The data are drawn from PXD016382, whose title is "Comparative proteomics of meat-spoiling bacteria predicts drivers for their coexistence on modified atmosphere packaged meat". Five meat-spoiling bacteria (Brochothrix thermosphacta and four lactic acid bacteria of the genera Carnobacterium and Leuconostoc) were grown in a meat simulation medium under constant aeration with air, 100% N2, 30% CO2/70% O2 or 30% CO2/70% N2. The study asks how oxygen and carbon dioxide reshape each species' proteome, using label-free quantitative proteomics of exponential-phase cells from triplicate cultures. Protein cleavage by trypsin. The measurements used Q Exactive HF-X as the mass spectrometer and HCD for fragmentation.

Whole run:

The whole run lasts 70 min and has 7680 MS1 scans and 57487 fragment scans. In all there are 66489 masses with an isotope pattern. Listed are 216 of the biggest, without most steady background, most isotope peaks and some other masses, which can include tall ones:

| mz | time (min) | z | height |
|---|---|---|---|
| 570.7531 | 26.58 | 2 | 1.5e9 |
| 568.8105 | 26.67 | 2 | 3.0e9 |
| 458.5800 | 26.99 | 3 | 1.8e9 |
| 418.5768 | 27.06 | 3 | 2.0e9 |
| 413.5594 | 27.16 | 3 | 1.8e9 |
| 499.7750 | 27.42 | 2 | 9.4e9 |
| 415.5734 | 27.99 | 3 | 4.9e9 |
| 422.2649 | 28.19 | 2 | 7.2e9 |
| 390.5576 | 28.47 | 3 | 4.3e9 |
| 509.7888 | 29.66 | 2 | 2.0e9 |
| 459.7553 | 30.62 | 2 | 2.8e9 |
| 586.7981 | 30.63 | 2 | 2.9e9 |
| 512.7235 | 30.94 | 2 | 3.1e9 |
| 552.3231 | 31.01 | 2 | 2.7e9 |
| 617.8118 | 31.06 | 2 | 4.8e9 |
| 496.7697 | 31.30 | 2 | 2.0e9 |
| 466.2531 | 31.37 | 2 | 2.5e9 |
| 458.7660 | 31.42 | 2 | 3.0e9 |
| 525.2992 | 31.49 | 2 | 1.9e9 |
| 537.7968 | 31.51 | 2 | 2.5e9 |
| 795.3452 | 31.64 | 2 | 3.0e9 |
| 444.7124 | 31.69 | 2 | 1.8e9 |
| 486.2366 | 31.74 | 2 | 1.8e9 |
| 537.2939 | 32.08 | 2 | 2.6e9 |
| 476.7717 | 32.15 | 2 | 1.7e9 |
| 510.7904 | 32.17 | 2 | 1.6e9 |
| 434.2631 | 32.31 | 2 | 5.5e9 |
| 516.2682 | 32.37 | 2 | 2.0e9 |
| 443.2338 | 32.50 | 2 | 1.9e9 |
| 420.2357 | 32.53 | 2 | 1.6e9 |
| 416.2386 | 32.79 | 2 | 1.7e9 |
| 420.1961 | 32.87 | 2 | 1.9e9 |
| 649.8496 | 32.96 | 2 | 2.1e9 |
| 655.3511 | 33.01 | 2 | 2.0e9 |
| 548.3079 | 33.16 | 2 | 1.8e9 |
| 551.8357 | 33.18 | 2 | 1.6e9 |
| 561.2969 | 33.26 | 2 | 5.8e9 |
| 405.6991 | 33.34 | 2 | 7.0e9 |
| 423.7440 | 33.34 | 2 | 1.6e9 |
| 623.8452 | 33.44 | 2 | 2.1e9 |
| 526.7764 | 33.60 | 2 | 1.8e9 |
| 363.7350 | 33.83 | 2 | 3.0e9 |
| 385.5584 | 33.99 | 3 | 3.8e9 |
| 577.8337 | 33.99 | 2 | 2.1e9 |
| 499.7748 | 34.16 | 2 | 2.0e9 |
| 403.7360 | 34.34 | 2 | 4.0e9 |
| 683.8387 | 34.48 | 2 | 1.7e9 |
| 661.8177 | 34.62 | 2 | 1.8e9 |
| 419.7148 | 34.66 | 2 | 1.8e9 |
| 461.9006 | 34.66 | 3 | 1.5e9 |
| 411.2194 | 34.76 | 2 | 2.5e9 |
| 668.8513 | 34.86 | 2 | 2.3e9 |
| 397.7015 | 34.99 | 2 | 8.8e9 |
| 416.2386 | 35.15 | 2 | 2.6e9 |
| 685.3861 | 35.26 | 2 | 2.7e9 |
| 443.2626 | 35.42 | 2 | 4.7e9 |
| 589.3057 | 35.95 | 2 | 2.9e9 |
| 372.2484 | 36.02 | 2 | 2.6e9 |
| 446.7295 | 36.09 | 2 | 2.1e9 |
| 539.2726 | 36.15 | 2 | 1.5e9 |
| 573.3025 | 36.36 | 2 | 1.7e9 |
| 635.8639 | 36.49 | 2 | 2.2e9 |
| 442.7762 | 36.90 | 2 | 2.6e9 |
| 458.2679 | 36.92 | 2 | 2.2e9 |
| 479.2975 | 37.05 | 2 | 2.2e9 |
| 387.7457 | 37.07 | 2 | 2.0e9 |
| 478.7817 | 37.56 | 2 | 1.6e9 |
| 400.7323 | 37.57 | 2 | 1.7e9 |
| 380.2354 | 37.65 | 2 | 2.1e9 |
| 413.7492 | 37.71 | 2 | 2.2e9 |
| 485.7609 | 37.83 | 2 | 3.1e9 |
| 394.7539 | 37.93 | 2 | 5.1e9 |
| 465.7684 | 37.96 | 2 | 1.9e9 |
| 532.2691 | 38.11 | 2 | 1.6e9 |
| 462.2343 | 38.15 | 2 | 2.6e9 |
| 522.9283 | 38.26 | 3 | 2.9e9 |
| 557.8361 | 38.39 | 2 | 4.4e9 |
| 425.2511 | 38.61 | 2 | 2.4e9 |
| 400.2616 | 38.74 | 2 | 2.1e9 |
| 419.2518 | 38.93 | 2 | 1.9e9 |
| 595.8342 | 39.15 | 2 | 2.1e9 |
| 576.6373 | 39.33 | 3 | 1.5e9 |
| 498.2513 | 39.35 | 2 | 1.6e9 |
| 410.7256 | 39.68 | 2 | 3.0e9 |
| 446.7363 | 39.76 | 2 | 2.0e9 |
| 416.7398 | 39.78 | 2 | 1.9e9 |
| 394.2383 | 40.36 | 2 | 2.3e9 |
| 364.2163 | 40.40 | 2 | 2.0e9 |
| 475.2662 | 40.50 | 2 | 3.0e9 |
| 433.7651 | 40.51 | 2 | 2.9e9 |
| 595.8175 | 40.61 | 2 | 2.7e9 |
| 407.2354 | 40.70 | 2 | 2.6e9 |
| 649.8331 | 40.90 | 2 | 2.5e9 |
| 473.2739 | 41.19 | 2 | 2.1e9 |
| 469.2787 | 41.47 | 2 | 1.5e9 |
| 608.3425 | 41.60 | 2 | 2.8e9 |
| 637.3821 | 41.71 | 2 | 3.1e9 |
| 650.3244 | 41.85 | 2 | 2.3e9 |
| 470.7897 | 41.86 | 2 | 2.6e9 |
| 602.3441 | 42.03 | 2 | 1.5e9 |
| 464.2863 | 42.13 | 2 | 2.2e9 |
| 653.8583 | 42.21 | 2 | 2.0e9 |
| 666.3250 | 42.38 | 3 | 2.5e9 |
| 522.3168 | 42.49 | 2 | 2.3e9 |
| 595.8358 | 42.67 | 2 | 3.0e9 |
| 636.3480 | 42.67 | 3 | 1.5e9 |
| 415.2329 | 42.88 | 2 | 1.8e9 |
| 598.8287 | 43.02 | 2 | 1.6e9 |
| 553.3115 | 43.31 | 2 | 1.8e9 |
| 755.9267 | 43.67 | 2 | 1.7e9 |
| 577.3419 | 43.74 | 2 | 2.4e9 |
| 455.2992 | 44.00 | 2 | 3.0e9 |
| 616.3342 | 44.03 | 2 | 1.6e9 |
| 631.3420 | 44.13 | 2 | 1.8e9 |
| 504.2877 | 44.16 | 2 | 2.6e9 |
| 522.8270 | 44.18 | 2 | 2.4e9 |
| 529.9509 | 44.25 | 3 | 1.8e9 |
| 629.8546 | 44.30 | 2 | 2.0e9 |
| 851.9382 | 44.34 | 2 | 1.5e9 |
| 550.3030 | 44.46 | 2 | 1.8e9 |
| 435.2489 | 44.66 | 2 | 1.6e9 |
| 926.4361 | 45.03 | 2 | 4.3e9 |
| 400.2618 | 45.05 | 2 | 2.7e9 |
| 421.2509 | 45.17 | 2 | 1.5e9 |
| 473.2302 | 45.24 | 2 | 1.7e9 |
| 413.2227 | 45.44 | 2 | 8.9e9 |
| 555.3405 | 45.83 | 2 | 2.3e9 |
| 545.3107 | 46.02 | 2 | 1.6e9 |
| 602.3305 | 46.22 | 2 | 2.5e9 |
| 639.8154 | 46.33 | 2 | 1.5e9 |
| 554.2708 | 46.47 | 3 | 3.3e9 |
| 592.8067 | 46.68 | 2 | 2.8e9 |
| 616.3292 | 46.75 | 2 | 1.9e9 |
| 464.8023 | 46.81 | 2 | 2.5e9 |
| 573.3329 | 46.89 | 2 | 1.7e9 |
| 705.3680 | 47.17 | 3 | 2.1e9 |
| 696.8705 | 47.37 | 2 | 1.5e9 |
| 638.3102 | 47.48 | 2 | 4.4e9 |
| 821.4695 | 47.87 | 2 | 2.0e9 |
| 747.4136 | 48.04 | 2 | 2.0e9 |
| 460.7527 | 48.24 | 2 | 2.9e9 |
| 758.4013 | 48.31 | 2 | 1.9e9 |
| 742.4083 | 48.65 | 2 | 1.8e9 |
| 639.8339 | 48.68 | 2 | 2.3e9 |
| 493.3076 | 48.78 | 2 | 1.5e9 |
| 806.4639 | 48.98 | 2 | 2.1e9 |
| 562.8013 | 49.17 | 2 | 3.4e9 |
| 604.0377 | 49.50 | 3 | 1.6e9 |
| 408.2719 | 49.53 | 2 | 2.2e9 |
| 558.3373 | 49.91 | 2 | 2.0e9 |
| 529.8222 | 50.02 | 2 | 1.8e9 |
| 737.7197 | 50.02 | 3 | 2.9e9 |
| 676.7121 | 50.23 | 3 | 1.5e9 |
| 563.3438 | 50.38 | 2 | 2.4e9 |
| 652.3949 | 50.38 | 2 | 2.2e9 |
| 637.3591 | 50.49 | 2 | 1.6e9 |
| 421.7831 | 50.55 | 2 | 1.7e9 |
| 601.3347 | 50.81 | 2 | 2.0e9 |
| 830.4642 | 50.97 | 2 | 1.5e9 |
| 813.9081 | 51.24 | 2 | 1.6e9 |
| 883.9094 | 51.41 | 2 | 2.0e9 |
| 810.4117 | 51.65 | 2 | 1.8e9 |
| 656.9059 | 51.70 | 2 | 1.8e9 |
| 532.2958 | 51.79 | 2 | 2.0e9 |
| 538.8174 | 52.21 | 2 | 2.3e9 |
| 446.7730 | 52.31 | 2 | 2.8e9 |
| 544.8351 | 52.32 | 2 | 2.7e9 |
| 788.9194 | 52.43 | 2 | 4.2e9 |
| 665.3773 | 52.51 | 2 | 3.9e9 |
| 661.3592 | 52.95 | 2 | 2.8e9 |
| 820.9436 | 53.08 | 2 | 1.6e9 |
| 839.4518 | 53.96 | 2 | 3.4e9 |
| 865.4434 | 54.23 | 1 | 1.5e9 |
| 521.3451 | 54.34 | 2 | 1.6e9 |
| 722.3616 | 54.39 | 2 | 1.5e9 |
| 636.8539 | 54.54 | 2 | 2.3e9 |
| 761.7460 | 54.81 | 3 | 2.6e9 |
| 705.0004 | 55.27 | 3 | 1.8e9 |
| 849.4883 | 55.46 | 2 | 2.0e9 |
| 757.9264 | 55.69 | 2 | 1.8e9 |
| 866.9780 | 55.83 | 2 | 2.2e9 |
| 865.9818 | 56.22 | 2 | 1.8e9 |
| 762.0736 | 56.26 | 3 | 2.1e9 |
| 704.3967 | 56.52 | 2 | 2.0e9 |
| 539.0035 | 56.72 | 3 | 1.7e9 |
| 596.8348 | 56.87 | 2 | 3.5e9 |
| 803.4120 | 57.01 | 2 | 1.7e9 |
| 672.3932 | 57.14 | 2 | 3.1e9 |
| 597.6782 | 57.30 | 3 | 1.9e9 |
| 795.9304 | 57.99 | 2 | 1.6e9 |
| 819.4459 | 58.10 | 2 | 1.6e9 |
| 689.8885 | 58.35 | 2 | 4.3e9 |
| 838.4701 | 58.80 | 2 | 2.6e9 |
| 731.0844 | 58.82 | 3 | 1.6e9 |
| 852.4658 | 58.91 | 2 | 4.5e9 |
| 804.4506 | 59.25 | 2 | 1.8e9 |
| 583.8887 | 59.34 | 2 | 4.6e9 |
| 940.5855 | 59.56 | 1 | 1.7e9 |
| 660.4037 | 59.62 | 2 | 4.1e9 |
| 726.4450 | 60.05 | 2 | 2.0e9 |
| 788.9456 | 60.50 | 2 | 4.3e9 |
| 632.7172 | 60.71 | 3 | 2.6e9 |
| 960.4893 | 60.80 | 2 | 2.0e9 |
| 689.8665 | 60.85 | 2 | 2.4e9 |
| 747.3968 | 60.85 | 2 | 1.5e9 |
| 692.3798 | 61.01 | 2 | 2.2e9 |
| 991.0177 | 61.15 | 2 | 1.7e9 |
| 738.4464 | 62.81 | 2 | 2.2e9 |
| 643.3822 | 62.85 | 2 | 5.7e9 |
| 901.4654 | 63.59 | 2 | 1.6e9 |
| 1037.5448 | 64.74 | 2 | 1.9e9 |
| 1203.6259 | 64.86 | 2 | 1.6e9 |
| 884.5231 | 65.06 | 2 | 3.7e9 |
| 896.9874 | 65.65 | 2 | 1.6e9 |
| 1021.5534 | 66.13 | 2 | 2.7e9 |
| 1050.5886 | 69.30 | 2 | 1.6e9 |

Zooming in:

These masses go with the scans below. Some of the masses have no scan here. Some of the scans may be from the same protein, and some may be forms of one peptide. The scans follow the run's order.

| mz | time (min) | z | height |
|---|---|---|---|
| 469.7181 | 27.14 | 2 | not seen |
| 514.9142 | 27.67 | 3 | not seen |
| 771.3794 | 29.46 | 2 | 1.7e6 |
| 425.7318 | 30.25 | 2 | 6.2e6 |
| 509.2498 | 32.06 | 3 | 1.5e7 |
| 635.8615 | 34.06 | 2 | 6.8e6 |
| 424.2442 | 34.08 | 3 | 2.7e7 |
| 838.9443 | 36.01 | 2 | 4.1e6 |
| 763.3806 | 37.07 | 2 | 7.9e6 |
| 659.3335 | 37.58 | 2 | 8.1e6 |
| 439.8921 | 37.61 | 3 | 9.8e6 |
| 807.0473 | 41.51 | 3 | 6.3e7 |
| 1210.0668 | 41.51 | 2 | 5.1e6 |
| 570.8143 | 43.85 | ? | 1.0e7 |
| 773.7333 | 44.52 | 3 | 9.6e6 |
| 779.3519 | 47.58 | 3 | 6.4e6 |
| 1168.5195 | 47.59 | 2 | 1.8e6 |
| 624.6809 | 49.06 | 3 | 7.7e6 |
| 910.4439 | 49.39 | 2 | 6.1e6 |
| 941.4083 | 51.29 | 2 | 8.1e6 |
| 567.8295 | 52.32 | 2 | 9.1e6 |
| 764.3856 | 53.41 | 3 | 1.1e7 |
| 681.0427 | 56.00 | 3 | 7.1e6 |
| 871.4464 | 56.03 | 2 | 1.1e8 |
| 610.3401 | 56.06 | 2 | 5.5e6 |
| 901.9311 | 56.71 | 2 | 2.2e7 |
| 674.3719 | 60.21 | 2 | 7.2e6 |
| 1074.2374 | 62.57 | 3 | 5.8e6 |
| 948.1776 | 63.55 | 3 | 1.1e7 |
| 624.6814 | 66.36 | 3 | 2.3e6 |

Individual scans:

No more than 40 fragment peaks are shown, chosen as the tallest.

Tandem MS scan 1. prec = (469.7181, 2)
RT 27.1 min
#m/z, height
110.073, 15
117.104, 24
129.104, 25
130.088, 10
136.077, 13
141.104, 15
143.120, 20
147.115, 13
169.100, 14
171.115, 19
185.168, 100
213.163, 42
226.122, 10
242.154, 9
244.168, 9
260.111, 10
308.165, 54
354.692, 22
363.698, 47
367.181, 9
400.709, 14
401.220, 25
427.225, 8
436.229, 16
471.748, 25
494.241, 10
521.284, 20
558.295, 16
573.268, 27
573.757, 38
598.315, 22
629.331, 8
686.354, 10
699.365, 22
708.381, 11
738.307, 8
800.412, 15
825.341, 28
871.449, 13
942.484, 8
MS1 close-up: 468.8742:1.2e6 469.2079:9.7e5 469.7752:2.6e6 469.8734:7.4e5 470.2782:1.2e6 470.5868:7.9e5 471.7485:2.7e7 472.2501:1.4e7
Peptide candidates:
- ISEEDMSK (90%)
From: Probable ergothioneine transporter EgtUBC (CNY62_00480, A0A1D2LYL4)
Fragment matches:
* 130.09 = y1-NH3
* 147.12 = y1
* 738.31 = y6
* 825.34 = y7

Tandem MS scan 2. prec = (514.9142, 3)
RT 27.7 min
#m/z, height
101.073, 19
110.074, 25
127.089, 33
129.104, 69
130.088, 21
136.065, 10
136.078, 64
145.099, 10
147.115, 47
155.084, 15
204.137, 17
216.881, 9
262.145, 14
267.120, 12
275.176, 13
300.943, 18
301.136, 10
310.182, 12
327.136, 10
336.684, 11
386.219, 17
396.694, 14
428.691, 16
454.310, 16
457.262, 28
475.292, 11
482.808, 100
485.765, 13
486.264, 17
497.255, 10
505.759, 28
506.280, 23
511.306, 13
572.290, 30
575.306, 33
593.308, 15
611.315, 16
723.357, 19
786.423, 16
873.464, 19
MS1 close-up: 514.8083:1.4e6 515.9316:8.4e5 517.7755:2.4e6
Peptide candidates:
- YNHLM[Oxidation]QQETAYK isolated at M+1 (40%)
- another sequence or form (60%)
From: Putative septum formation initiator DivIC (BTBSAS_60011, A0A1D2M0B4), if the peptide is right
Fragment matches:
* 110.07 = immonium H
* 130.09 = y1-NH3
* 136.08 = immonium Y
* 147.12 = y1
* 310.18 = y2
* 611.32 = y5

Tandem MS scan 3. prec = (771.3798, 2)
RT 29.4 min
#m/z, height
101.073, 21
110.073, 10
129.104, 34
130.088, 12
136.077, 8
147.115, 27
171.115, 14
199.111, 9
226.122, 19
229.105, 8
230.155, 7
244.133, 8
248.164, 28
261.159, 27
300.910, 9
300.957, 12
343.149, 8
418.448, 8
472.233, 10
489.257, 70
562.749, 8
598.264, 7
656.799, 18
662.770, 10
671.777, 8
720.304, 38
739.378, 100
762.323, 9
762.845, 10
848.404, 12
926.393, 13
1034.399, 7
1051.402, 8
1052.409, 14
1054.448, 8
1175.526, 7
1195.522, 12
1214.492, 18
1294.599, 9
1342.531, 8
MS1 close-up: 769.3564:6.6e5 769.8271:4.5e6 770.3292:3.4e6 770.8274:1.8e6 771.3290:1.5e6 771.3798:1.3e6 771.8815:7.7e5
Peptide candidates:
- RYLNEGDM[Oxidation]EAVTK (90%)
From: Riboflavin biosynthesis protein (CNY62_12475, A0A1D2KQZ9)
Fragment matches:
* 129.10 = y1-H2O
* 130.09 = y1-NH3
* 136.08 = immonium Y
* 147.12 = y1
* 230.16 = y2-H2O
* 248.16 = y2
* 562.75 = b9++
* 598.26 = b10++
* 739.38 = prec-CH4SO++
* 848.40 = b7
* 1195.52 = b10
* 1294.60 = b11

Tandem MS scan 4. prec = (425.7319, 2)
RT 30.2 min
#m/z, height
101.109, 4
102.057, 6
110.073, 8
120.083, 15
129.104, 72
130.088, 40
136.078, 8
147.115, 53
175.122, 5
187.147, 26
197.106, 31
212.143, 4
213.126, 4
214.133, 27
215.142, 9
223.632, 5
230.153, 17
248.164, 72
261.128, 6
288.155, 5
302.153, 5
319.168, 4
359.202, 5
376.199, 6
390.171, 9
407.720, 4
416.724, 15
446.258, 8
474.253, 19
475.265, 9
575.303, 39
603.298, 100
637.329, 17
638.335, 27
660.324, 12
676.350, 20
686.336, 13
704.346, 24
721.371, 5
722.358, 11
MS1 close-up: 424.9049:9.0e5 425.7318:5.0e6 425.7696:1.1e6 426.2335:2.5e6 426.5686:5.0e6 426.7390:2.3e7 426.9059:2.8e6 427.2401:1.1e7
Peptide candidates:
- GRPYETK (95%)
From: Riboflavin biosynthesis protein (CNY62_12475, A0A1D2KQZ9)
Fragment matches:
* 101.11 = immonium K
* 102.06 = immonium E
* 129.10 = y1-H2O
* 130.09 = y1-NH3
* 136.08 = immonium Y
* 147.12 = y1
* 197.11 = b2-NH3
* 214.13 = b2
* 230.15 = y2-H2O
* 248.16 = y2
* 261.13 = internal PY
* 302.15 = b5++
* 319.17 = y5++
* 359.20 = y3-H2O
* 390.17 = internal PYE
* 416.72 = prec-H2O++
* 446.26 = a4
* 474.25 = b4
* 575.30 = a5
* 603.30 = b5
* 637.33 = y5
* 676.35 = a6
* 686.34 = b6-H2O
* 704.35 = b6

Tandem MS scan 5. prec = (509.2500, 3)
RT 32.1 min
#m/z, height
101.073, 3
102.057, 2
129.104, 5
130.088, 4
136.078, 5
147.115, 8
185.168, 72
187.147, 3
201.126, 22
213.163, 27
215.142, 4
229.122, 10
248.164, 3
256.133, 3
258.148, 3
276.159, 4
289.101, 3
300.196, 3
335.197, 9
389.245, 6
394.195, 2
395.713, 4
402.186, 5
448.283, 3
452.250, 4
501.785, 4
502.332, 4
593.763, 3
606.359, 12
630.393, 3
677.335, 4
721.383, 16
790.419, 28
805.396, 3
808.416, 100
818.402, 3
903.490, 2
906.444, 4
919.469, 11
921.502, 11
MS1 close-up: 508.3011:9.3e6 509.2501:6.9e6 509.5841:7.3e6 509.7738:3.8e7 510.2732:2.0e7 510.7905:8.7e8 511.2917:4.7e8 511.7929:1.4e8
Peptide candidates:
- YNHLMQQETAYK (60%)
- another sequence or form (40%)
From: Putative septum formation initiator DivIC (BTBSAS_60011, A0A1D2M0B4), if the peptide is right
Fragment matches:
* 130.09 = y1-NH3
* 136.08 = immonium Y
* 147.12 = y1

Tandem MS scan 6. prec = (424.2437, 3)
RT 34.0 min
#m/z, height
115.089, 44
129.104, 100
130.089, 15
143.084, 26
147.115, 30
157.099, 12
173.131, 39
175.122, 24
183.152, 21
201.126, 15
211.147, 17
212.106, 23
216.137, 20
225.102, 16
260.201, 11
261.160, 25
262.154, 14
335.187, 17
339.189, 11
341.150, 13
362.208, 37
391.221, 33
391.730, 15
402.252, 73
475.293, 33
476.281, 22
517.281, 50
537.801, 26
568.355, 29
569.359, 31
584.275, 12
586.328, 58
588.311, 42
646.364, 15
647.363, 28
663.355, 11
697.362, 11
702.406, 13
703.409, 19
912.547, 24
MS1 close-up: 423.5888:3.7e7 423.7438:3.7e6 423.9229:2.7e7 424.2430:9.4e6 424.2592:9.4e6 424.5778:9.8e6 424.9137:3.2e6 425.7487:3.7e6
Peptide candidates:
- VPNEKDILTNK (99%)
From: DUF1775 domain-containing protein (CNY62_04035, A0A1D2KDZ1)
Fragment matches:
* 129.10 = y1-H2O
* 130.09 = y1-NH3
* 147.12 = y1
* 261.16 = y2
* 341.15 = internal PNE
* 362.21 = y3
* 391.22 = y10+++
* 475.29 = y4
* 537.80 = y9++
* 584.28 = internal PNEKD
* 586.33 = y10++
* 697.36 = internal PNEKDI
* 703.41 = y6

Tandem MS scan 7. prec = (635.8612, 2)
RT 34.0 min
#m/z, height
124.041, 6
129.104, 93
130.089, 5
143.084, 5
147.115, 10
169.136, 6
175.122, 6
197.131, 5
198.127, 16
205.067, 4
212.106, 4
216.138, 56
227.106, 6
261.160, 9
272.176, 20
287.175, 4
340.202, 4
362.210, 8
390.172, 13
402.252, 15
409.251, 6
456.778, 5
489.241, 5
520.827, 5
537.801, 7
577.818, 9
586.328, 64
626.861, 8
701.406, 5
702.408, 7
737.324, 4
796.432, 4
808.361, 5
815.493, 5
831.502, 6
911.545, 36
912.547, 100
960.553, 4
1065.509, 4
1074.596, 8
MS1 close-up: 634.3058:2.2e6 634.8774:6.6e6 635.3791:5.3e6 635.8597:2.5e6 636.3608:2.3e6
Same neutral mass as scan 6, in a different charge state and at about the same time. Shared peaks include that scan's y1, y2, y3, y9++ and y10++.
Peptide candidates:
- VPNEKDILTNK (99%)
From: DUF1775 domain-containing protein (CNY62_04035, A0A1D2KDZ1)
Fragment matches:
* 129.10 = y1-H2O
* 130.09 = y1-NH3
* 147.12 = y1
* 169.14 = a2
* 197.13 = b2
* 261.16 = y2
* 362.21 = y3
* 537.80 = y9++
* 577.82 = y10-NH3++
* 586.33 = y10++
* 626.86 = prec-H2O++
* 796.43 = b7
* 831.50 = y7
* 960.55 = y8
* 1074.60 = y9

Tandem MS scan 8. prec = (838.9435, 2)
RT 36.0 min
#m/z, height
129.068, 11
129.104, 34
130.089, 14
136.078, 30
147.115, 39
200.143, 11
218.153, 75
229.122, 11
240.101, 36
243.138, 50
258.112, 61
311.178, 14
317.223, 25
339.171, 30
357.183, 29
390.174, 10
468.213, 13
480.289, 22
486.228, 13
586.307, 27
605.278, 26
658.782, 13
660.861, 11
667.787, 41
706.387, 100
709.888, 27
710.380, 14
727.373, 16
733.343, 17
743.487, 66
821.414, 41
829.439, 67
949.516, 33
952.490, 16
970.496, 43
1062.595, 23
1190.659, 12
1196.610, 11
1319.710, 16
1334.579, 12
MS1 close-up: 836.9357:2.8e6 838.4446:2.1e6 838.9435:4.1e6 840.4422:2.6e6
Peptide candidates:
- EQVEQLKDPEYVAK isolated at M+1 (99%)
From: Putative septum formation initiator DivIC (BTBSAS_60011, A0A1D2M0B4)
Fragment matches:
* 129.10 = y1-H2O
* 130.09 = y1-NH3
* 136.08 = immonium Y
* 147.12 = y1
* 200.14 = y2-H2O
* 218.15 = y2
* 229.12 = internal VE
* 240.10 = b2-H2O
* 258.11 = b2
* 317.22 = y3
* 339.17 = b3-H2O
* 357.18 = b3
* 390.17 = internal PEY
* 468.21 = b4-H2O
* 480.29 = y4
* 486.23 = b4
* 706.39 = y6
* 709.89 = y12++
* 727.37 = b6
* 821.41 = y7
* 829.44 = prec-H2O++
* 949.52 = y8
* 952.49 = b8-H2O
* 970.50 = b8
* 1062.60 = y9
* 1190.66 = y10
* 1196.61 = b10
* 1319.71 = y11

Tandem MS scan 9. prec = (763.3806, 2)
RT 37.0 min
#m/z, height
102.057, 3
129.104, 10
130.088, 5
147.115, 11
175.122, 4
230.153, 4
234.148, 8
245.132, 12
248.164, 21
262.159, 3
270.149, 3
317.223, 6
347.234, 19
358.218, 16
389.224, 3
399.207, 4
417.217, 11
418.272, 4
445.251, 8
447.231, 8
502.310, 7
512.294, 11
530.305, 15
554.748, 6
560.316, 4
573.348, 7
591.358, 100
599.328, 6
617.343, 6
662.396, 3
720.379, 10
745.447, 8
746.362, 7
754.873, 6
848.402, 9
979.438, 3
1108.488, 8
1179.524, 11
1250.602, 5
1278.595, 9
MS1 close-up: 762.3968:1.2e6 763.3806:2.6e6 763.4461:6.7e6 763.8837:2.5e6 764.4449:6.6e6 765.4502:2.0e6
Against scan 3, this peptide measures about 16.00 Da lighter. The peaks in common include that scan's b7, y1 and y2. Moved by the same mass, divided by the ion's charge: that scan's b9++ to 554.75, b10 to 1179.52, b11 to 1278.60.
Peptide candidates:
- RYLNEGDMEAVTK (99%)
From: Riboflavin biosynthesis protein (CNY62_12475, A0A1D2KQZ9)
Fragment matches:
* 102.06 = immonium E
* 129.10 = y1-H2O
* 130.09 = y1-NH3
* 147.12 = y1
* 230.15 = y2-H2O
* 248.16 = y2
* 347.23 = y3
* 418.27 = y4
* 554.75 = b9++
* 754.87 = prec-NH3++
* 848.40 = b7
* 979.44 = b8
* 1108.49 = b9
* 1179.52 = b10
* 1250.60 = a11
* 1278.60 = b11

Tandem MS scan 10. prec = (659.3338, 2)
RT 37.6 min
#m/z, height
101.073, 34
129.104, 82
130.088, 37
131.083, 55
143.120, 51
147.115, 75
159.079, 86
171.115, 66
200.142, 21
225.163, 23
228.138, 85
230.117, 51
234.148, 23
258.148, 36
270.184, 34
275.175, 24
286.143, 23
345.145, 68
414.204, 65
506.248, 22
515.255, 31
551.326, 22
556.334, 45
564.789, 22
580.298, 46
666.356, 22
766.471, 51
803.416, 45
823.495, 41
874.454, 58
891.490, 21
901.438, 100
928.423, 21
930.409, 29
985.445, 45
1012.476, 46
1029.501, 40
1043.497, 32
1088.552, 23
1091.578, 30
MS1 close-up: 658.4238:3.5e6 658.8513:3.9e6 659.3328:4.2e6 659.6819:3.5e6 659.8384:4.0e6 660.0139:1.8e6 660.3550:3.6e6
Peptide candidates:
- SAADVAHDYLQK (99%)
From: Probable ergothioneine transporter EgtUBC (CNY62_00480, A0A1D2LYL4)
Fragment matches:
* 101.07 = immonium Q
* 129.10 = y1-H2O
* 130.09 = y1-NH3
* 131.08 = a2
* 143.12 = internal VA-CO
* 147.12 = y1
* 159.08 = b2
* 171.12 = internal VA
* 230.12 = b3
* 258.15 = y2-NH3
* 275.18 = y2
* 286.14 = internal ADV
* 345.15 = b4
* 515.26 = b6
* 551.33 = y4
* 580.30 = y10++
* 666.36 = y5
* 803.42 = y6
* 874.45 = y7
* 930.41 = b9
* 1043.50 = b10
* 1088.55 = y9

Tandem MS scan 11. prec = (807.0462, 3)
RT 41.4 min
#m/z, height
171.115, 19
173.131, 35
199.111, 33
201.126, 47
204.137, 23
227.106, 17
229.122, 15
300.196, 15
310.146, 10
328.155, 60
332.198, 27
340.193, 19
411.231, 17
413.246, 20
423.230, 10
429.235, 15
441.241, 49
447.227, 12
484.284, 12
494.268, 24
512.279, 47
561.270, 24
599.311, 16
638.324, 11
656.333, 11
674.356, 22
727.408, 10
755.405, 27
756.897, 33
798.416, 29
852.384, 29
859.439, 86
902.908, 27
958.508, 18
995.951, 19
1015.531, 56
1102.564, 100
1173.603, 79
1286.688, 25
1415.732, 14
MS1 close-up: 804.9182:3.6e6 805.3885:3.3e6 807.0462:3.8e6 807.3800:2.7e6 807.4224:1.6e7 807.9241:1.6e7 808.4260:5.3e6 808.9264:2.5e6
Peptide candidates:
- SIVEWTGDSDSDSPHSQTTIEK (60%)
- another sequence or form (40%)
From: DUF1775 domain-containing protein (CNY62_04035, A0A1D2KDZ1), if the peptide is right
Fragment matches:
* 173.13 = a2
* 201.13 = b2
* 300.20 = b3
* 411.23 = b4-H2O
* 852.38 = y16++
* 902.91 = y17++
* 995.95 = y18++
Likely co-fragmented peptide: TPELASGVGQLNDGAGK (2+), giving b2 199.11, y2 204.14, b3 328.16, y4 332.20, b4 441.24, y5 447.23, b5 512.28, y6 561.27, b6 599.31, b7 656.33, y7 674.36, b8 755.41, y9 859.44, y10 958.51, y11 1015.53, y12 1102.56, y13 1173.60, y14 1286.69, y15 1415.73

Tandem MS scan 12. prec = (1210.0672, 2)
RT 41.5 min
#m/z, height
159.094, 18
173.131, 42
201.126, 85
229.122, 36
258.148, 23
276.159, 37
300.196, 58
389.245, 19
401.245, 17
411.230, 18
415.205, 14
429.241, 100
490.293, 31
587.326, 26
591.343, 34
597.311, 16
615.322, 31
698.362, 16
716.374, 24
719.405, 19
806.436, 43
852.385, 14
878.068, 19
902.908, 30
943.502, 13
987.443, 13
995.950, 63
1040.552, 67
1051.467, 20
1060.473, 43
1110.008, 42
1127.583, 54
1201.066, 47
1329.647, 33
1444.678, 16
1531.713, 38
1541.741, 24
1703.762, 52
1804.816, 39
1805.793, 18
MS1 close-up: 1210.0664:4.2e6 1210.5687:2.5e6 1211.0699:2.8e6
Peptide candidates:
- SIVEWTGDSDSDSPHSQTTIEK (99%)
From: DUF1775 domain-containing protein (CNY62_04035, A0A1D2KDZ1)
Fragment matches:
* 159.09 = immonium W
* 173.13 = a2
* 201.13 = b2
* 229.12 = internal VE
* 258.15 = y2-H2O
* 276.16 = y2
* 300.20 = b3
* 389.25 = y3
* 401.25 = a4
* 411.23 = b4-H2O
* 415.21 = internal VEW
* 429.24 = b4
* 490.29 = y4
* 587.33 = a5
* 591.34 = y5
* 597.31 = b5-H2O
* 615.32 = b5
* 698.36 = b6-H2O
* 716.37 = b6
* 719.41 = y6
* 806.44 = y7
* 852.39 = y16++
* 902.91 = y17++
* 943.50 = y8
* 987.44 = y18-NH3++
* 995.95 = y18++
* 1040.55 = y9
* 1051.47 = y19-H2O++
* 1060.47 = y19++
* 1110.01 = y20++
* 1127.58 = y10
* 1201.07 = prec-H2O++
* 1329.65 = y12
* 1444.68 = y13
* 1531.71 = y14
* 1703.76 = y16
* 1804.82 = y17

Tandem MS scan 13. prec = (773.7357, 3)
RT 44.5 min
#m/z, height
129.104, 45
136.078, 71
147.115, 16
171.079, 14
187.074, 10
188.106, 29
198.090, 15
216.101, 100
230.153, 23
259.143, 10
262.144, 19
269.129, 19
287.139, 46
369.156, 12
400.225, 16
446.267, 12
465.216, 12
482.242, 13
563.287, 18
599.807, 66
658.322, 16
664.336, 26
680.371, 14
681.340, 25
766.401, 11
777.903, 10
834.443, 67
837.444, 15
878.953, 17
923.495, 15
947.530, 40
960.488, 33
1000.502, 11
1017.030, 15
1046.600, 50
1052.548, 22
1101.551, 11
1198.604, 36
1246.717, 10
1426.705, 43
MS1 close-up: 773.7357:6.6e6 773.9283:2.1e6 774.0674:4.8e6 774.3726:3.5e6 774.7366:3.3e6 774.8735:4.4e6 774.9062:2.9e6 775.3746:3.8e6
Peptide candidates:
- NTALYTTKPNYESGVAYAIDK (99%)
From: Cof-type HAD-IIB family hydrolase (CNY62_03875, A0A1D2L2V6)
Fragment matches:
* 129.10 = y1-H2O
* 136.08 = immonium Y
* 147.12 = y1
* 188.11 = a2
* 198.09 = b2-H2O
* 216.10 = b2
* 230.15 = internal TK
* 259.14 = a3
* 262.14 = y2
* 269.13 = b3-H2O
* 287.14 = b3
* 400.23 = b4
* 446.27 = y4
* 563.29 = b5
* 664.34 = b6
* 680.37 = y6
* 777.90 = y14++
* 878.95 = y16++
* 923.50 = y9
* 960.49 = y17++
* 1017.03 = y18++
* 1052.55 = y19++
* 1426.71 = y13
Likely co-fragmented peptide: GEYPTYAHSFFTK (2+), giving b2 187.07, y6 766.40, y8 1000.50, y9 1101.55, y10 1198.60

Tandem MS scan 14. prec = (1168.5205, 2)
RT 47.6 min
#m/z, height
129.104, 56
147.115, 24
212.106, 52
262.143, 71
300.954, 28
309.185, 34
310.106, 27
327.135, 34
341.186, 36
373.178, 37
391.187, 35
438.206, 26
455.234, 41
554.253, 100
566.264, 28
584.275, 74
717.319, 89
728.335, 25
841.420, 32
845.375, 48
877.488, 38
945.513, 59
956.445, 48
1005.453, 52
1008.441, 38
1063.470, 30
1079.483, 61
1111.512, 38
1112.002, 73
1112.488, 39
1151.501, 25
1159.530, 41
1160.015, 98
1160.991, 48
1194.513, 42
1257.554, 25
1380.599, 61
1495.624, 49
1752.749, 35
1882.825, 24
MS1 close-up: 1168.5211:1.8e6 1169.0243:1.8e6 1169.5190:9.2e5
Peptide candidates:
- NPDKEGSIDWDAYQYYEDK (99%)
From: DUF1775 domain-containing protein (CNY62_04035, A0A1D2KDZ1)
Fragment matches:
* 129.10 = y1-H2O
* 147.12 = y1
* 212.11 = b2
* 262.14 = y2
* 310.11 = b3-NH3
* 327.14 = b3
* 341.19 = internal PDK
* 373.18 = y3-H2O
* 391.19 = y3
* 438.21 = b4-NH3
* 455.23 = b4
* 554.25 = y4
* 566.26 = b5-H2O
* 584.28 = b5
* 717.32 = y5
* 728.34 = b7
* 841.42 = b8
* 845.38 = y6
* 956.45 = b9
* 1005.45 = y16++
* 1008.44 = y7
* 1079.48 = y8
* 1160.02 = prec-NH3++
* 1194.51 = y9
* 1257.55 = b11
* 1380.60 = y10
* 1495.62 = y11
* 1752.75 = y14

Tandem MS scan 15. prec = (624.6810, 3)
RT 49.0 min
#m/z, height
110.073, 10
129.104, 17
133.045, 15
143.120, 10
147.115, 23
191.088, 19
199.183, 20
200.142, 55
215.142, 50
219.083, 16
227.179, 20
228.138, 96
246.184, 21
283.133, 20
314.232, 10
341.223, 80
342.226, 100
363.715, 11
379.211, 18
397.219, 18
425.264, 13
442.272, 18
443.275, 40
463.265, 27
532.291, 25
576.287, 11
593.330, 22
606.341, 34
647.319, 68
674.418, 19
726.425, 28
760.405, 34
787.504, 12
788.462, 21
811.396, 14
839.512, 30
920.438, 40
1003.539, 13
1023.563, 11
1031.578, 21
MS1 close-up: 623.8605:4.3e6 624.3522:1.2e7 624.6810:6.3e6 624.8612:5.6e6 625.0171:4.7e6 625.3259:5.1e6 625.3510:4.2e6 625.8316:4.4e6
Peptide candidates:
- KLENIQIIC[Carbamidomethyl]LN[Deamidated]GAQTR (90%)
From: Cof-type HAD-IIB family hydrolase (CNY62_03875, A0A1D2L2V6)
Fragment matches:
* 133.05 = immonium C(cam)
* 363.72 = b6++
* 532.29 = y5
* 647.32 = y6
* 726.43 = b6
* 760.41 = y7
* 839.51 = b7
* 920.44 = y8

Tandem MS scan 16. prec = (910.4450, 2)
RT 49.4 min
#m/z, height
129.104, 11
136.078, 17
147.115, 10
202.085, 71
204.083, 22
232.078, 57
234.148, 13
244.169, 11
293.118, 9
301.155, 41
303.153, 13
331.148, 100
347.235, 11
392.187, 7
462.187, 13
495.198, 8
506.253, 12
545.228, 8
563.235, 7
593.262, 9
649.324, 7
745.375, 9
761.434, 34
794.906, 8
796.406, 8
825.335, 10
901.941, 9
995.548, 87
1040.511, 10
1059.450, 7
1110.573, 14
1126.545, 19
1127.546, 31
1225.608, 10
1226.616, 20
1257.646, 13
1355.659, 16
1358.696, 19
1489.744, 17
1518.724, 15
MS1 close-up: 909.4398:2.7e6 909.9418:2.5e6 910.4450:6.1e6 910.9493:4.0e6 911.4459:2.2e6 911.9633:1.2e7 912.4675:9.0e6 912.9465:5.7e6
Peptide candidates:
- C[Carbamidomethyl]AVMTFDPHPSMVLSK (99%)
From: Riboflavin biosynthesis protein (CNY62_12475, A0A1D2KQZ9)
Fragment matches:
* 129.10 = y1-H2O
* 147.12 = y1
* 204.08 = a2
* 232.08 = b2
* 234.15 = y2
* 303.15 = a3
* 331.15 = b3
* 347.24 = y3
* 462.19 = b4
* 495.20 = internal MTFD
* 545.23 = b5-H2O
* 563.24 = b5
* 649.32 = internal PHPSMV
* 745.38 = y13++
* 761.43 = y7
* 794.91 = y14++
* 825.34 = b7
* 901.94 = prec-NH3++
* 995.55 = y9
* 1059.45 = b9
* 1110.57 = y10
* 1257.65 = y11
* 1358.70 = y12
* 1489.74 = y13
Likely co-fragmented peptide: SNVYEVSDATFVEETK (2+), giving b2 202.09, b3 301.16, y4 506.25, b5 593.26, y10 1126.55, y11 1225.61

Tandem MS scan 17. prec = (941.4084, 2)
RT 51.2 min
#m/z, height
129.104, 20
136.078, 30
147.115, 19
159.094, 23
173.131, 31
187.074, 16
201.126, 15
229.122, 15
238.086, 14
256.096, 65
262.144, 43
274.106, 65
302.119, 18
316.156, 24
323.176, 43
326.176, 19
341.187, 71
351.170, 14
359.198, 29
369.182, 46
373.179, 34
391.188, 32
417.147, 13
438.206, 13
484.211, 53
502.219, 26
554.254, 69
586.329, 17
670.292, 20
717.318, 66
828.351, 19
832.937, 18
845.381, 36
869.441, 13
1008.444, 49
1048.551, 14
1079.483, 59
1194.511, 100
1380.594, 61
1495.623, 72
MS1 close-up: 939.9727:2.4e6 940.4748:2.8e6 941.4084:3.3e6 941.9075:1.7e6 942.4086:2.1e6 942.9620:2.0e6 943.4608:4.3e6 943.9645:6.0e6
Against scan 14, the neutral mass is about 454.22 Da lighter. Shared peaks include scan 14's y4, y5, y6, y7, y8, y9, y10 and y11. Moved by the same mass: scan 14's b7 to 274.11 (b3 here), b9 to 502.22 (b5 here).
Peptide candidates:
- EGSIDWDAYQYYEDK (99%)
From: DUF1775 domain-containing protein (CNY62_04035, A0A1D2KDZ1)
Fragment matches:
* 129.10 = y1-H2O
* 136.08 = immonium Y
* 147.12 = y1
* 159.09 = immonium W
* 173.13 = internal SI-CO
* 187.07 = b2
* 201.13 = internal SI
* 229.12 = internal ID
* 256.10 = b3-H2O
* 262.14 = y2
* 274.11 = b3
* 302.12 = internal DW
* 316.16 = internal SID
* 369.18 = b4-H2O
* 373.18 = y3-H2O
* 391.19 = y3
* 417.15 = internal DWD
* 484.21 = b5-H2O
* 502.22 = b5
* 554.25 = y4
* 670.29 = b6-H2O
* 717.32 = y5
* 828.35 = y6-NH3
* 845.38 = y6
* 1008.44 = y7
* 1079.48 = y8
* 1194.51 = y9
* 1380.59 = y10
* 1495.62 = y11

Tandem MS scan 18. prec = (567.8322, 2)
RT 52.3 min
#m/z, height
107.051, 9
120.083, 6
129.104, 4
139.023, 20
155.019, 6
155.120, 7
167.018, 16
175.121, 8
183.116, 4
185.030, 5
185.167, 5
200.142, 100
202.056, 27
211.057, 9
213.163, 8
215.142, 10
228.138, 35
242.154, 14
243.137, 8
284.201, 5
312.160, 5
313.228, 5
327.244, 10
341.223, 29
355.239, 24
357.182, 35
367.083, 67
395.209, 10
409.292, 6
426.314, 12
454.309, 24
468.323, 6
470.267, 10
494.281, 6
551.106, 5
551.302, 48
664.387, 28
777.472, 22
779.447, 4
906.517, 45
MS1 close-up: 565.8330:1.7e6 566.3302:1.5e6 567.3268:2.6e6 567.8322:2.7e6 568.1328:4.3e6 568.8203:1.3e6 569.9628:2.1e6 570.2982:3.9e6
Peptide candidates: no peptide assigned

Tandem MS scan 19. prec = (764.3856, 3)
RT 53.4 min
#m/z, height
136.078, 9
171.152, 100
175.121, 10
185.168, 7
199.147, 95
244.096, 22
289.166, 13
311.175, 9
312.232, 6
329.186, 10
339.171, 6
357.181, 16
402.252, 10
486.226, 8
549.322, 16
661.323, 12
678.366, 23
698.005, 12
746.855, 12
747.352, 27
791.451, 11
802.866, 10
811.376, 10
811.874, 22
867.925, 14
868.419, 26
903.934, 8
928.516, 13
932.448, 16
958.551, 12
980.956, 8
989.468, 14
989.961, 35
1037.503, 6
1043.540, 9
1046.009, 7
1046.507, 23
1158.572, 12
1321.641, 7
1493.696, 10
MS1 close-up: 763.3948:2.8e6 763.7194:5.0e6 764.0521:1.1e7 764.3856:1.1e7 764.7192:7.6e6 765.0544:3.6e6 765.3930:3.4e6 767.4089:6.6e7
Peptide candidates: not identified

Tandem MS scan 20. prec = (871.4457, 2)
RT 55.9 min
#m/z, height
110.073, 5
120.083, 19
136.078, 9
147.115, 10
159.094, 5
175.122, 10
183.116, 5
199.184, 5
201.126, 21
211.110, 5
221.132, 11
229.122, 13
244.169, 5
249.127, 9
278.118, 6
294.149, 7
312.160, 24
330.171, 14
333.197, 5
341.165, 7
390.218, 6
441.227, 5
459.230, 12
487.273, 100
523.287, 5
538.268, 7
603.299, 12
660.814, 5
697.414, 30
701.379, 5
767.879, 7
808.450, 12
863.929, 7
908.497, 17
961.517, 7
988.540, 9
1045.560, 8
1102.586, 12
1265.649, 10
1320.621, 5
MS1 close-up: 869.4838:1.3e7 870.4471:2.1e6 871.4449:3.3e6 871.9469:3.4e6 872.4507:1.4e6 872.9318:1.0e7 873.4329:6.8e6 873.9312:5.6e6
Peptide candidates:
- EVTFYNYQPIPGWK (99%)
From: DUF1775 domain-containing protein (CNY62_04035, A0A1D2KDZ1)
Fragment matches:
* 120.08 = immonium F
* 136.08 = immonium Y
* 147.12 = y1
* 159.09 = immonium W
* 201.13 = a2
* 211.11 = b2-H2O
* 221.13 = internal TF-CO
* 229.12 = b2
* 249.13 = internal TF
* 278.12 = internal YN
* 312.16 = b3-H2O
* 330.17 = b3
* 333.20 = y2
* 341.17 = internal PGW
* 390.22 = y3
* 459.23 = b4-H2O
* 487.27 = y4
* 697.41 = y6
* 808.45 = y7-NH3
* 988.54 = y8
* 1102.59 = y9
* 1265.65 = y10

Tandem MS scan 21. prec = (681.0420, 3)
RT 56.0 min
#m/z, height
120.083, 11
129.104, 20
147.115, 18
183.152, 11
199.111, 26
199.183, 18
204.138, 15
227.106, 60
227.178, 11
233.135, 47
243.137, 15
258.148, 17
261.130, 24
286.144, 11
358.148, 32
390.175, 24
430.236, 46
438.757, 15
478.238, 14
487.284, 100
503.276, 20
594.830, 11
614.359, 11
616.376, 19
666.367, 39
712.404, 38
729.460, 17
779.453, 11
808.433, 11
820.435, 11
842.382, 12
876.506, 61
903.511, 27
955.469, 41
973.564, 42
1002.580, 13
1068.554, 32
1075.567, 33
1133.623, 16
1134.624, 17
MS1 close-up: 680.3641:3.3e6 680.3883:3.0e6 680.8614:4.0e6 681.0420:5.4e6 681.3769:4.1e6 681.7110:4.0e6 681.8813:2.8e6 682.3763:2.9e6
Peptide candidates:
- ILTDHDLM[Oxidation]LPPIGVYATR (90%)
From: Riboflavin biosynthesis protein (CNY62_12475, A0A1D2KQZ9)
Fragment matches:
* 199.18 = a2
* 227.18 = b2
* 233.14 = internal LM[Oxidation]-CO
* 261.13 = internal LM[Oxidation]
* 438.76 = y8++
* 478.24 = b8++
* 487.28 = y9++
* 666.37 = y6
* 779.45 = y7
* 808.43 = b7
* 876.51 = y8
* 955.47 = b8
* 973.56 = y9
* 1068.55 = b9

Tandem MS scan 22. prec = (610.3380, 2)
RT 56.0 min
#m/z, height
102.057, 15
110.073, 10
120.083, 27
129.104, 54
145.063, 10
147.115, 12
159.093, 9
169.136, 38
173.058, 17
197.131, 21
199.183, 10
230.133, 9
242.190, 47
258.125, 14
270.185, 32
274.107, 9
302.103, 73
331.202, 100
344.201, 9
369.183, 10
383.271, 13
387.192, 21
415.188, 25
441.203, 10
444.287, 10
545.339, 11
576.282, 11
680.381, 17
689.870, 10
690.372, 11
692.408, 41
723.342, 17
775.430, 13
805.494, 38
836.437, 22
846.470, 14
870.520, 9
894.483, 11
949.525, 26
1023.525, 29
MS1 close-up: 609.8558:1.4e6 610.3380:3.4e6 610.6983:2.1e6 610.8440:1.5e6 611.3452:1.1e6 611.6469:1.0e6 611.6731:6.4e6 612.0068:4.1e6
Peptide candidates:
- N[Deamidated]GEIIFTIPSK (98%)
From: Putative septum formation initiator DivIC (BTBSAS_60011, A0A1D2M0B4)
Fragment matches:
* 102.06 = immonium E
* 120.08 = immonium F
* 129.10 = y1-H2O
* 145.06 = a2
* 147.12 = y1
* 173.06 = b2
* 274.11 = a3
* 302.10 = b3
* 331.20 = y3
* 387.19 = a4
* 415.19 = b4
* 444.29 = y4
* 545.34 = y5
* 692.41 = y6
* 805.49 = y7

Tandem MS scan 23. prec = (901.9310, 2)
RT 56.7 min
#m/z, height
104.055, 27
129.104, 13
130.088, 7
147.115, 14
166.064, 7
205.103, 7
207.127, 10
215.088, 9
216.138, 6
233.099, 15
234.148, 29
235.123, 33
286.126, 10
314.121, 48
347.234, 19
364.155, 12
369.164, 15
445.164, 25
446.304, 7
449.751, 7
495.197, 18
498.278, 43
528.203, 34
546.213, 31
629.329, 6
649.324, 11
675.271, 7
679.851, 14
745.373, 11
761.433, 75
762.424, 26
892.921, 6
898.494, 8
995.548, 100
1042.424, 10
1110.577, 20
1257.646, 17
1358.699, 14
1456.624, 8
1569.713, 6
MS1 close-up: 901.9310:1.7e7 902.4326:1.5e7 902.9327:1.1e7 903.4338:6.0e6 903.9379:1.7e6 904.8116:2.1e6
Relative to scan 16, this peptide measures about 17.03 Da lighter. Recurring here: scan 16's y2, y3, y7, y9, y10, y11, y12 and y13++. Moved by the same mass: that scan's b3 to 314.12, b4 to 445.16, b5 to 546.21, b9 to 1042.42.
Peptide candidates:
- C[Pyro-carbamidomethyl]AVMTFDPHPSMVLSK (70%)
- another sequence or form (30%)
From: Riboflavin biosynthesis protein (CNY62_12475, A0A1D2KQZ9), if the peptide is right
Fragment matches:
* 104.06 = immonium M
* 129.10 = y1-H2O
* 130.09 = y1-NH3
* 147.12 = y1
* 205.10 = internal MT-CO
* 207.13 = internal PH-CO
* 215.09 = internal MT-H2O
* 216.14 = y2-H2O
* 233.10 = internal MT
* 234.15 = y2
* 235.12 = internal PH
* 286.13 = a3
* 314.12 = b3
* 347.23 = y3
* 364.16 = internal TFD
* 445.16 = b4
* 446.30 = y4
* 449.75 = y8++
* 495.20 = internal MTFD
* 498.28 = y9++
* 528.20 = b5-H2O
* 546.21 = b5
* 629.33 = y11++
* 649.32 = internal PHPSMV
* 675.27 = b6-H2O
* 679.85 = y12++
* 745.37 = y13++
* 761.43 = y7
* 892.92 = prec-H2O++
* 898.49 = y8
* 995.55 = y9
* 1042.42 = b9
* 1110.58 = y10
* 1257.65 = y11
* 1358.70 = y12
* 1456.62 = b13
* 1569.71 = b14

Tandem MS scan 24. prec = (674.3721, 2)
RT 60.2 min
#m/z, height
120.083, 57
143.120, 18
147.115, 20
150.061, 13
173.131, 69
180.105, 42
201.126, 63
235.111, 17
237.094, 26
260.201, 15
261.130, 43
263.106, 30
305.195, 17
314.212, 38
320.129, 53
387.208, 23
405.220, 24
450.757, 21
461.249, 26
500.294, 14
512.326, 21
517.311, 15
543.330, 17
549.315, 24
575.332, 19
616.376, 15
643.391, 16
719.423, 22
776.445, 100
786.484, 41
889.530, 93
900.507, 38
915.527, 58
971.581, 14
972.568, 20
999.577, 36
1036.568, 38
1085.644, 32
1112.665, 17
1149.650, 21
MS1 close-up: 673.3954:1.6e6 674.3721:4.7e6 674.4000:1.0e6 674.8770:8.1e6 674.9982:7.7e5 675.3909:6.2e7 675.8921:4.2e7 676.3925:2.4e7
Peptide candidates:
- FN[Deamidated]GIEGLVEQLK (98%)
From: Riboflavin biosynthesis protein (CNY62_12475, A0A1D2KQZ9)
Fragment matches:
* 120.08 = immonium F
* 147.12 = y1
* 235.11 = a2
* 260.20 = y2
* 263.11 = b2
* 320.13 = b3
* 616.38 = y5
* 786.48 = y7
* 915.53 = y8
* 1085.64 = y10

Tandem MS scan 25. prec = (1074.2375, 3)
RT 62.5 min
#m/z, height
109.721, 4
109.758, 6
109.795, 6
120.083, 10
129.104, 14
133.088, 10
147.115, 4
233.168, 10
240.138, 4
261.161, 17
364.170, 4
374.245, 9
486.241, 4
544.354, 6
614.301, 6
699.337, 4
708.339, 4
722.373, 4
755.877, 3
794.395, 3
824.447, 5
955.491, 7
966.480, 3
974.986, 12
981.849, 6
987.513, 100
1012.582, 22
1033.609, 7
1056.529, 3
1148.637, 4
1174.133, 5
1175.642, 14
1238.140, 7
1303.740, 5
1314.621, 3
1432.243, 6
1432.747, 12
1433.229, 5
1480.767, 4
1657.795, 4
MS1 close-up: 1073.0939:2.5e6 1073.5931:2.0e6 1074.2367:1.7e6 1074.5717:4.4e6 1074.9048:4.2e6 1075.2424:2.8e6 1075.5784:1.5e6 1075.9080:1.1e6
Peptide candidates:
- LFPPYQGAPLMTEETLEKYPELEGILNK (90%)
From: Probable ergothioneine transporter EgtUBC (CNY62_00480, A0A1D2LYL4)
Fragment matches:
* 120.08 = immonium F
* 129.10 = y1-H2O
* 147.12 = y1
* 233.17 = a2
* 261.16 = b2
* 374.25 = y3
* 486.24 = internal PPYQ
* 544.35 = y5
* 614.30 = internal PPYQGA
* 987.51 = y26+++
* 1012.58 = y9
* 1174.13 = y20++
* 1175.64 = y10
* 1238.14 = y22++
* 1303.74 = y11
* 1432.24 = y25++
* 1432.75 = y25++ 13C
* 1480.77 = b26++
* 1657.80 = b15-H2O

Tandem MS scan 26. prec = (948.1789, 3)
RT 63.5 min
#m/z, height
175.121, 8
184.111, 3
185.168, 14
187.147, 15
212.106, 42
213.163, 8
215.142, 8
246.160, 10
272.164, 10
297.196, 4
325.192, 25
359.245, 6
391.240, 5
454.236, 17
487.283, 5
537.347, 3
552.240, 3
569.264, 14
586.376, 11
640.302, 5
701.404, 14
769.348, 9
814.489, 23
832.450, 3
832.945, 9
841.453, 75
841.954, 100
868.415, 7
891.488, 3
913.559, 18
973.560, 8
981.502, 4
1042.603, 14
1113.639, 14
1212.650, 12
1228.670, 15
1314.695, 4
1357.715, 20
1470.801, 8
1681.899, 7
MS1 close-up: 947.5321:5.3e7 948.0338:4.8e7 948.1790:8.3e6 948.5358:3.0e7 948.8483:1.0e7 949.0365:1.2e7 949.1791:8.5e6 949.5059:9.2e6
Peptide candidates:
- TIGFPTANILTDHDLM[Oxidation]LPPIGVYATR (60%)
- another sequence or form (40%)
From: Riboflavin biosynthesis protein (CNY62_12475, A0A1D2KQZ9), if the peptide is right
Fragment matches:
* 175.12 = y1
* 187.15 = a2
* 215.14 = b2
* 272.16 = b3
* 487.28 = y9++
* 973.56 = y9
* 1212.65 = y22++
* 1314.70 = y24++
Likely co-fragmented peptide: IVPNIEDAEVLDNLLAR (2+), giving b2 213.16, y2 246.16, y3 359.25, b5 537.35, y5 586.38, y6 701.40, y7 814.49, y8 913.56, b9 981.50, y9 1042.60, y10 1113.64, y11 1228.67, y12 1357.72, y13 1470.80, y15 1681.90

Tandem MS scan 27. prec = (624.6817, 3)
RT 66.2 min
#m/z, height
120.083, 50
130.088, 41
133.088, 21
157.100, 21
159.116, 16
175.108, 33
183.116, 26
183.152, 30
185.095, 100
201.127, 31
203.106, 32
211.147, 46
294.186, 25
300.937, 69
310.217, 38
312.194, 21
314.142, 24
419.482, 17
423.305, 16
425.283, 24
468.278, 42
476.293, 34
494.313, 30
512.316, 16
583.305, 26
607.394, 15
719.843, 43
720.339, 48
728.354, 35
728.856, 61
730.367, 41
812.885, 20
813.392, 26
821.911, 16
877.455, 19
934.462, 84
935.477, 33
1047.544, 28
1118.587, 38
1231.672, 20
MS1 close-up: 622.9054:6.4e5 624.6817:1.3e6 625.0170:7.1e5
Peptide candidates:
- TTEPIVLALGFFDGVHR (90%)
From: Riboflavin biosynthesis protein (CNY62_12475, A0A1D2KQZ9)
Fragment matches:
* 120.08 = immonium F
* 175.11 = a2
* 185.10 = b2-H2O
* 203.11 = b2
* 310.22 = internal PIV
* 314.14 = b3-H2O
* 468.28 = y4
* 583.31 = y5
* 730.37 = y6
* 877.46 = y16-NH3++
* 934.46 = y8
* 1047.54 = y9
* 1118.59 = y10
* 1231.67 = y11

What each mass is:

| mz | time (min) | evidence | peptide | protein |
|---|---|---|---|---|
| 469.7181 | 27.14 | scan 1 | ISEEDMSK | Probable ergothioneine transporter EgtUBC (A0A1D2LYL4) |
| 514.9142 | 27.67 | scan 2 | YNHLM[Oxidation]QQETAYK isolated at M+1 (only a guess) | Putative septum formation initiator DivIC (A0A1D2M0B4), if the peptide is right |
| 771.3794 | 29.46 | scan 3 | RYLNEGDM[Oxidation]EAVTK | Riboflavin biosynthesis protein (A0A1D2KQZ9) |
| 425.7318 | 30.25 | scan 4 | GRPYETK | Riboflavin biosynthesis protein (A0A1D2KQZ9) |
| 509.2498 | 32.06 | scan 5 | YNHLMQQETAYK (uncertain) | Putative septum formation initiator DivIC (A0A1D2M0B4), if the peptide is right |
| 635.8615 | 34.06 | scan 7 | VPNEKDILTNK | DUF1775 domain-containing protein (A0A1D2KDZ1) |
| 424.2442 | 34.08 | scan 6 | VPNEKDILTNK | DUF1775 domain-containing protein (A0A1D2KDZ1) |
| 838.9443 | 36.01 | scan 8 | EQVEQLKDPEYVAK isolated at M+1 | Putative septum formation initiator DivIC (A0A1D2M0B4) |
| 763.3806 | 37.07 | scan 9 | RYLNEGDMEAVTK | Riboflavin biosynthesis protein (A0A1D2KQZ9) |
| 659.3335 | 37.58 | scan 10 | SAADVAHDYLQK | Probable ergothioneine transporter EgtUBC (A0A1D2LYL4) |
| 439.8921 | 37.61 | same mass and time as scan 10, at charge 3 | SAADVAHDYLQK | Probable ergothioneine transporter EgtUBC (A0A1D2LYL4) |
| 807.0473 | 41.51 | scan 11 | SIVEWTGDSDSDSPHSQTTIEK (uncertain) | DUF1775 domain-containing protein (A0A1D2KDZ1), if the peptide is right |
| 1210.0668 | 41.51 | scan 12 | SIVEWTGDSDSDSPHSQTTIEK | DUF1775 domain-containing protein (A0A1D2KDZ1) |
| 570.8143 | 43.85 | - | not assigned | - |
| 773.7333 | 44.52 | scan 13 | NTALYTTKPNYESGVAYAIDK | Cof-type HAD-IIB family hydrolase (A0A1D2L2V6) |
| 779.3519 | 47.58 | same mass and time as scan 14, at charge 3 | NPDKEGSIDWDAYQYYEDK | DUF1775 domain-containing protein (A0A1D2KDZ1) |
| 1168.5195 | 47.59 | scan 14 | NPDKEGSIDWDAYQYYEDK | DUF1775 domain-containing protein (A0A1D2KDZ1) |
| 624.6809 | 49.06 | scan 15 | KLENIQIIC[Carbamidomethyl]LN[Deamidated]GAQTR | Cof-type HAD-IIB family hydrolase (A0A1D2L2V6) |
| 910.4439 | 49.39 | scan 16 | C[Carbamidomethyl]AVMTFDPHPSMVLSK | Riboflavin biosynthesis protein (A0A1D2KQZ9) |
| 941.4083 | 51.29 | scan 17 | EGSIDWDAYQYYEDK | DUF1775 domain-containing protein (A0A1D2KDZ1) |
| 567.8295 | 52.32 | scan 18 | not assigned | - |
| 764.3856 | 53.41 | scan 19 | not assigned | - |
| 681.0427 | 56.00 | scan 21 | ILTDHDLM[Oxidation]LPPIGVYATR | Riboflavin biosynthesis protein (A0A1D2KQZ9) |
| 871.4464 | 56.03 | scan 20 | EVTFYNYQPIPGWK | DUF1775 domain-containing protein (A0A1D2KDZ1) |
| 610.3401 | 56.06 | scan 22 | N[Deamidated]GEIIFTIPSK | Putative septum formation initiator DivIC (A0A1D2M0B4) |
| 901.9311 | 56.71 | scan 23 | C[Pyro-carbamidomethyl]AVMTFDPHPSMVLSK (uncertain) | Riboflavin biosynthesis protein (A0A1D2KQZ9), if the peptide is right |
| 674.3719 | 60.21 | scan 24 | FN[Deamidated]GIEGLVEQLK | Riboflavin biosynthesis protein (A0A1D2KQZ9) |
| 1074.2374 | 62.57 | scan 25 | LFPPYQGAPLMTEETLEKYPELEGILNK | Probable ergothioneine transporter EgtUBC (A0A1D2LYL4) |
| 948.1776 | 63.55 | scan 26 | TIGFPTANILTDHDLM[Oxidation]LPPIGVYATR (uncertain) | Riboflavin biosynthesis protein (A0A1D2KQZ9), if the peptide is right |
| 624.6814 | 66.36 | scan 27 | TTEPIVLALGFFDGVHR | Riboflavin biosynthesis protein (A0A1D2KQZ9) |

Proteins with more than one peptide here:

- Scans 1, 10 and 25: 3 peptides of Probable ergothioneine transporter EgtUBC (CNY62_00480, A0A1D2LYL4). These scans cover residues 438-465, 470-477 and 488-499 of its 503 residues.
- Scans 3, 4, 9, 16, 21, 24 and 27: 6 peptides of Riboflavin biosynthesis protein (CNY62_12475, A0A1D2KQZ9). These scans cover residues 16-32, 52-67, 172-184, 187-193, 213-230 and 288-299 of its 316 residues. Scans 23 and 26 may belong here too.
- Scans 6, 7, 12, 14, 17 and 20: 5 peptides of DUF1775 domain-containing protein (CNY62_04035, A0A1D2KDZ1). These scans cover residues 44-54, 62-75 and 114-154 of its 208 residues. Scan 11 may belong here too.
- Scans 8 and 22: 2 peptides of Putative septum formation initiator DivIC (BTBSAS_60011, A0A1D2M0B4). These scans cover residues 88-101 and 112-122 of its 124 residues. Scans 2 and 5 may belong here too.
- Scans 13 and 15: 2 peptides of Cof-type HAD-IIB family hydrolase (CNY62_03875, A0A1D2L2V6). These scans cover residues 57-72 and 264-284 of its 290 residues.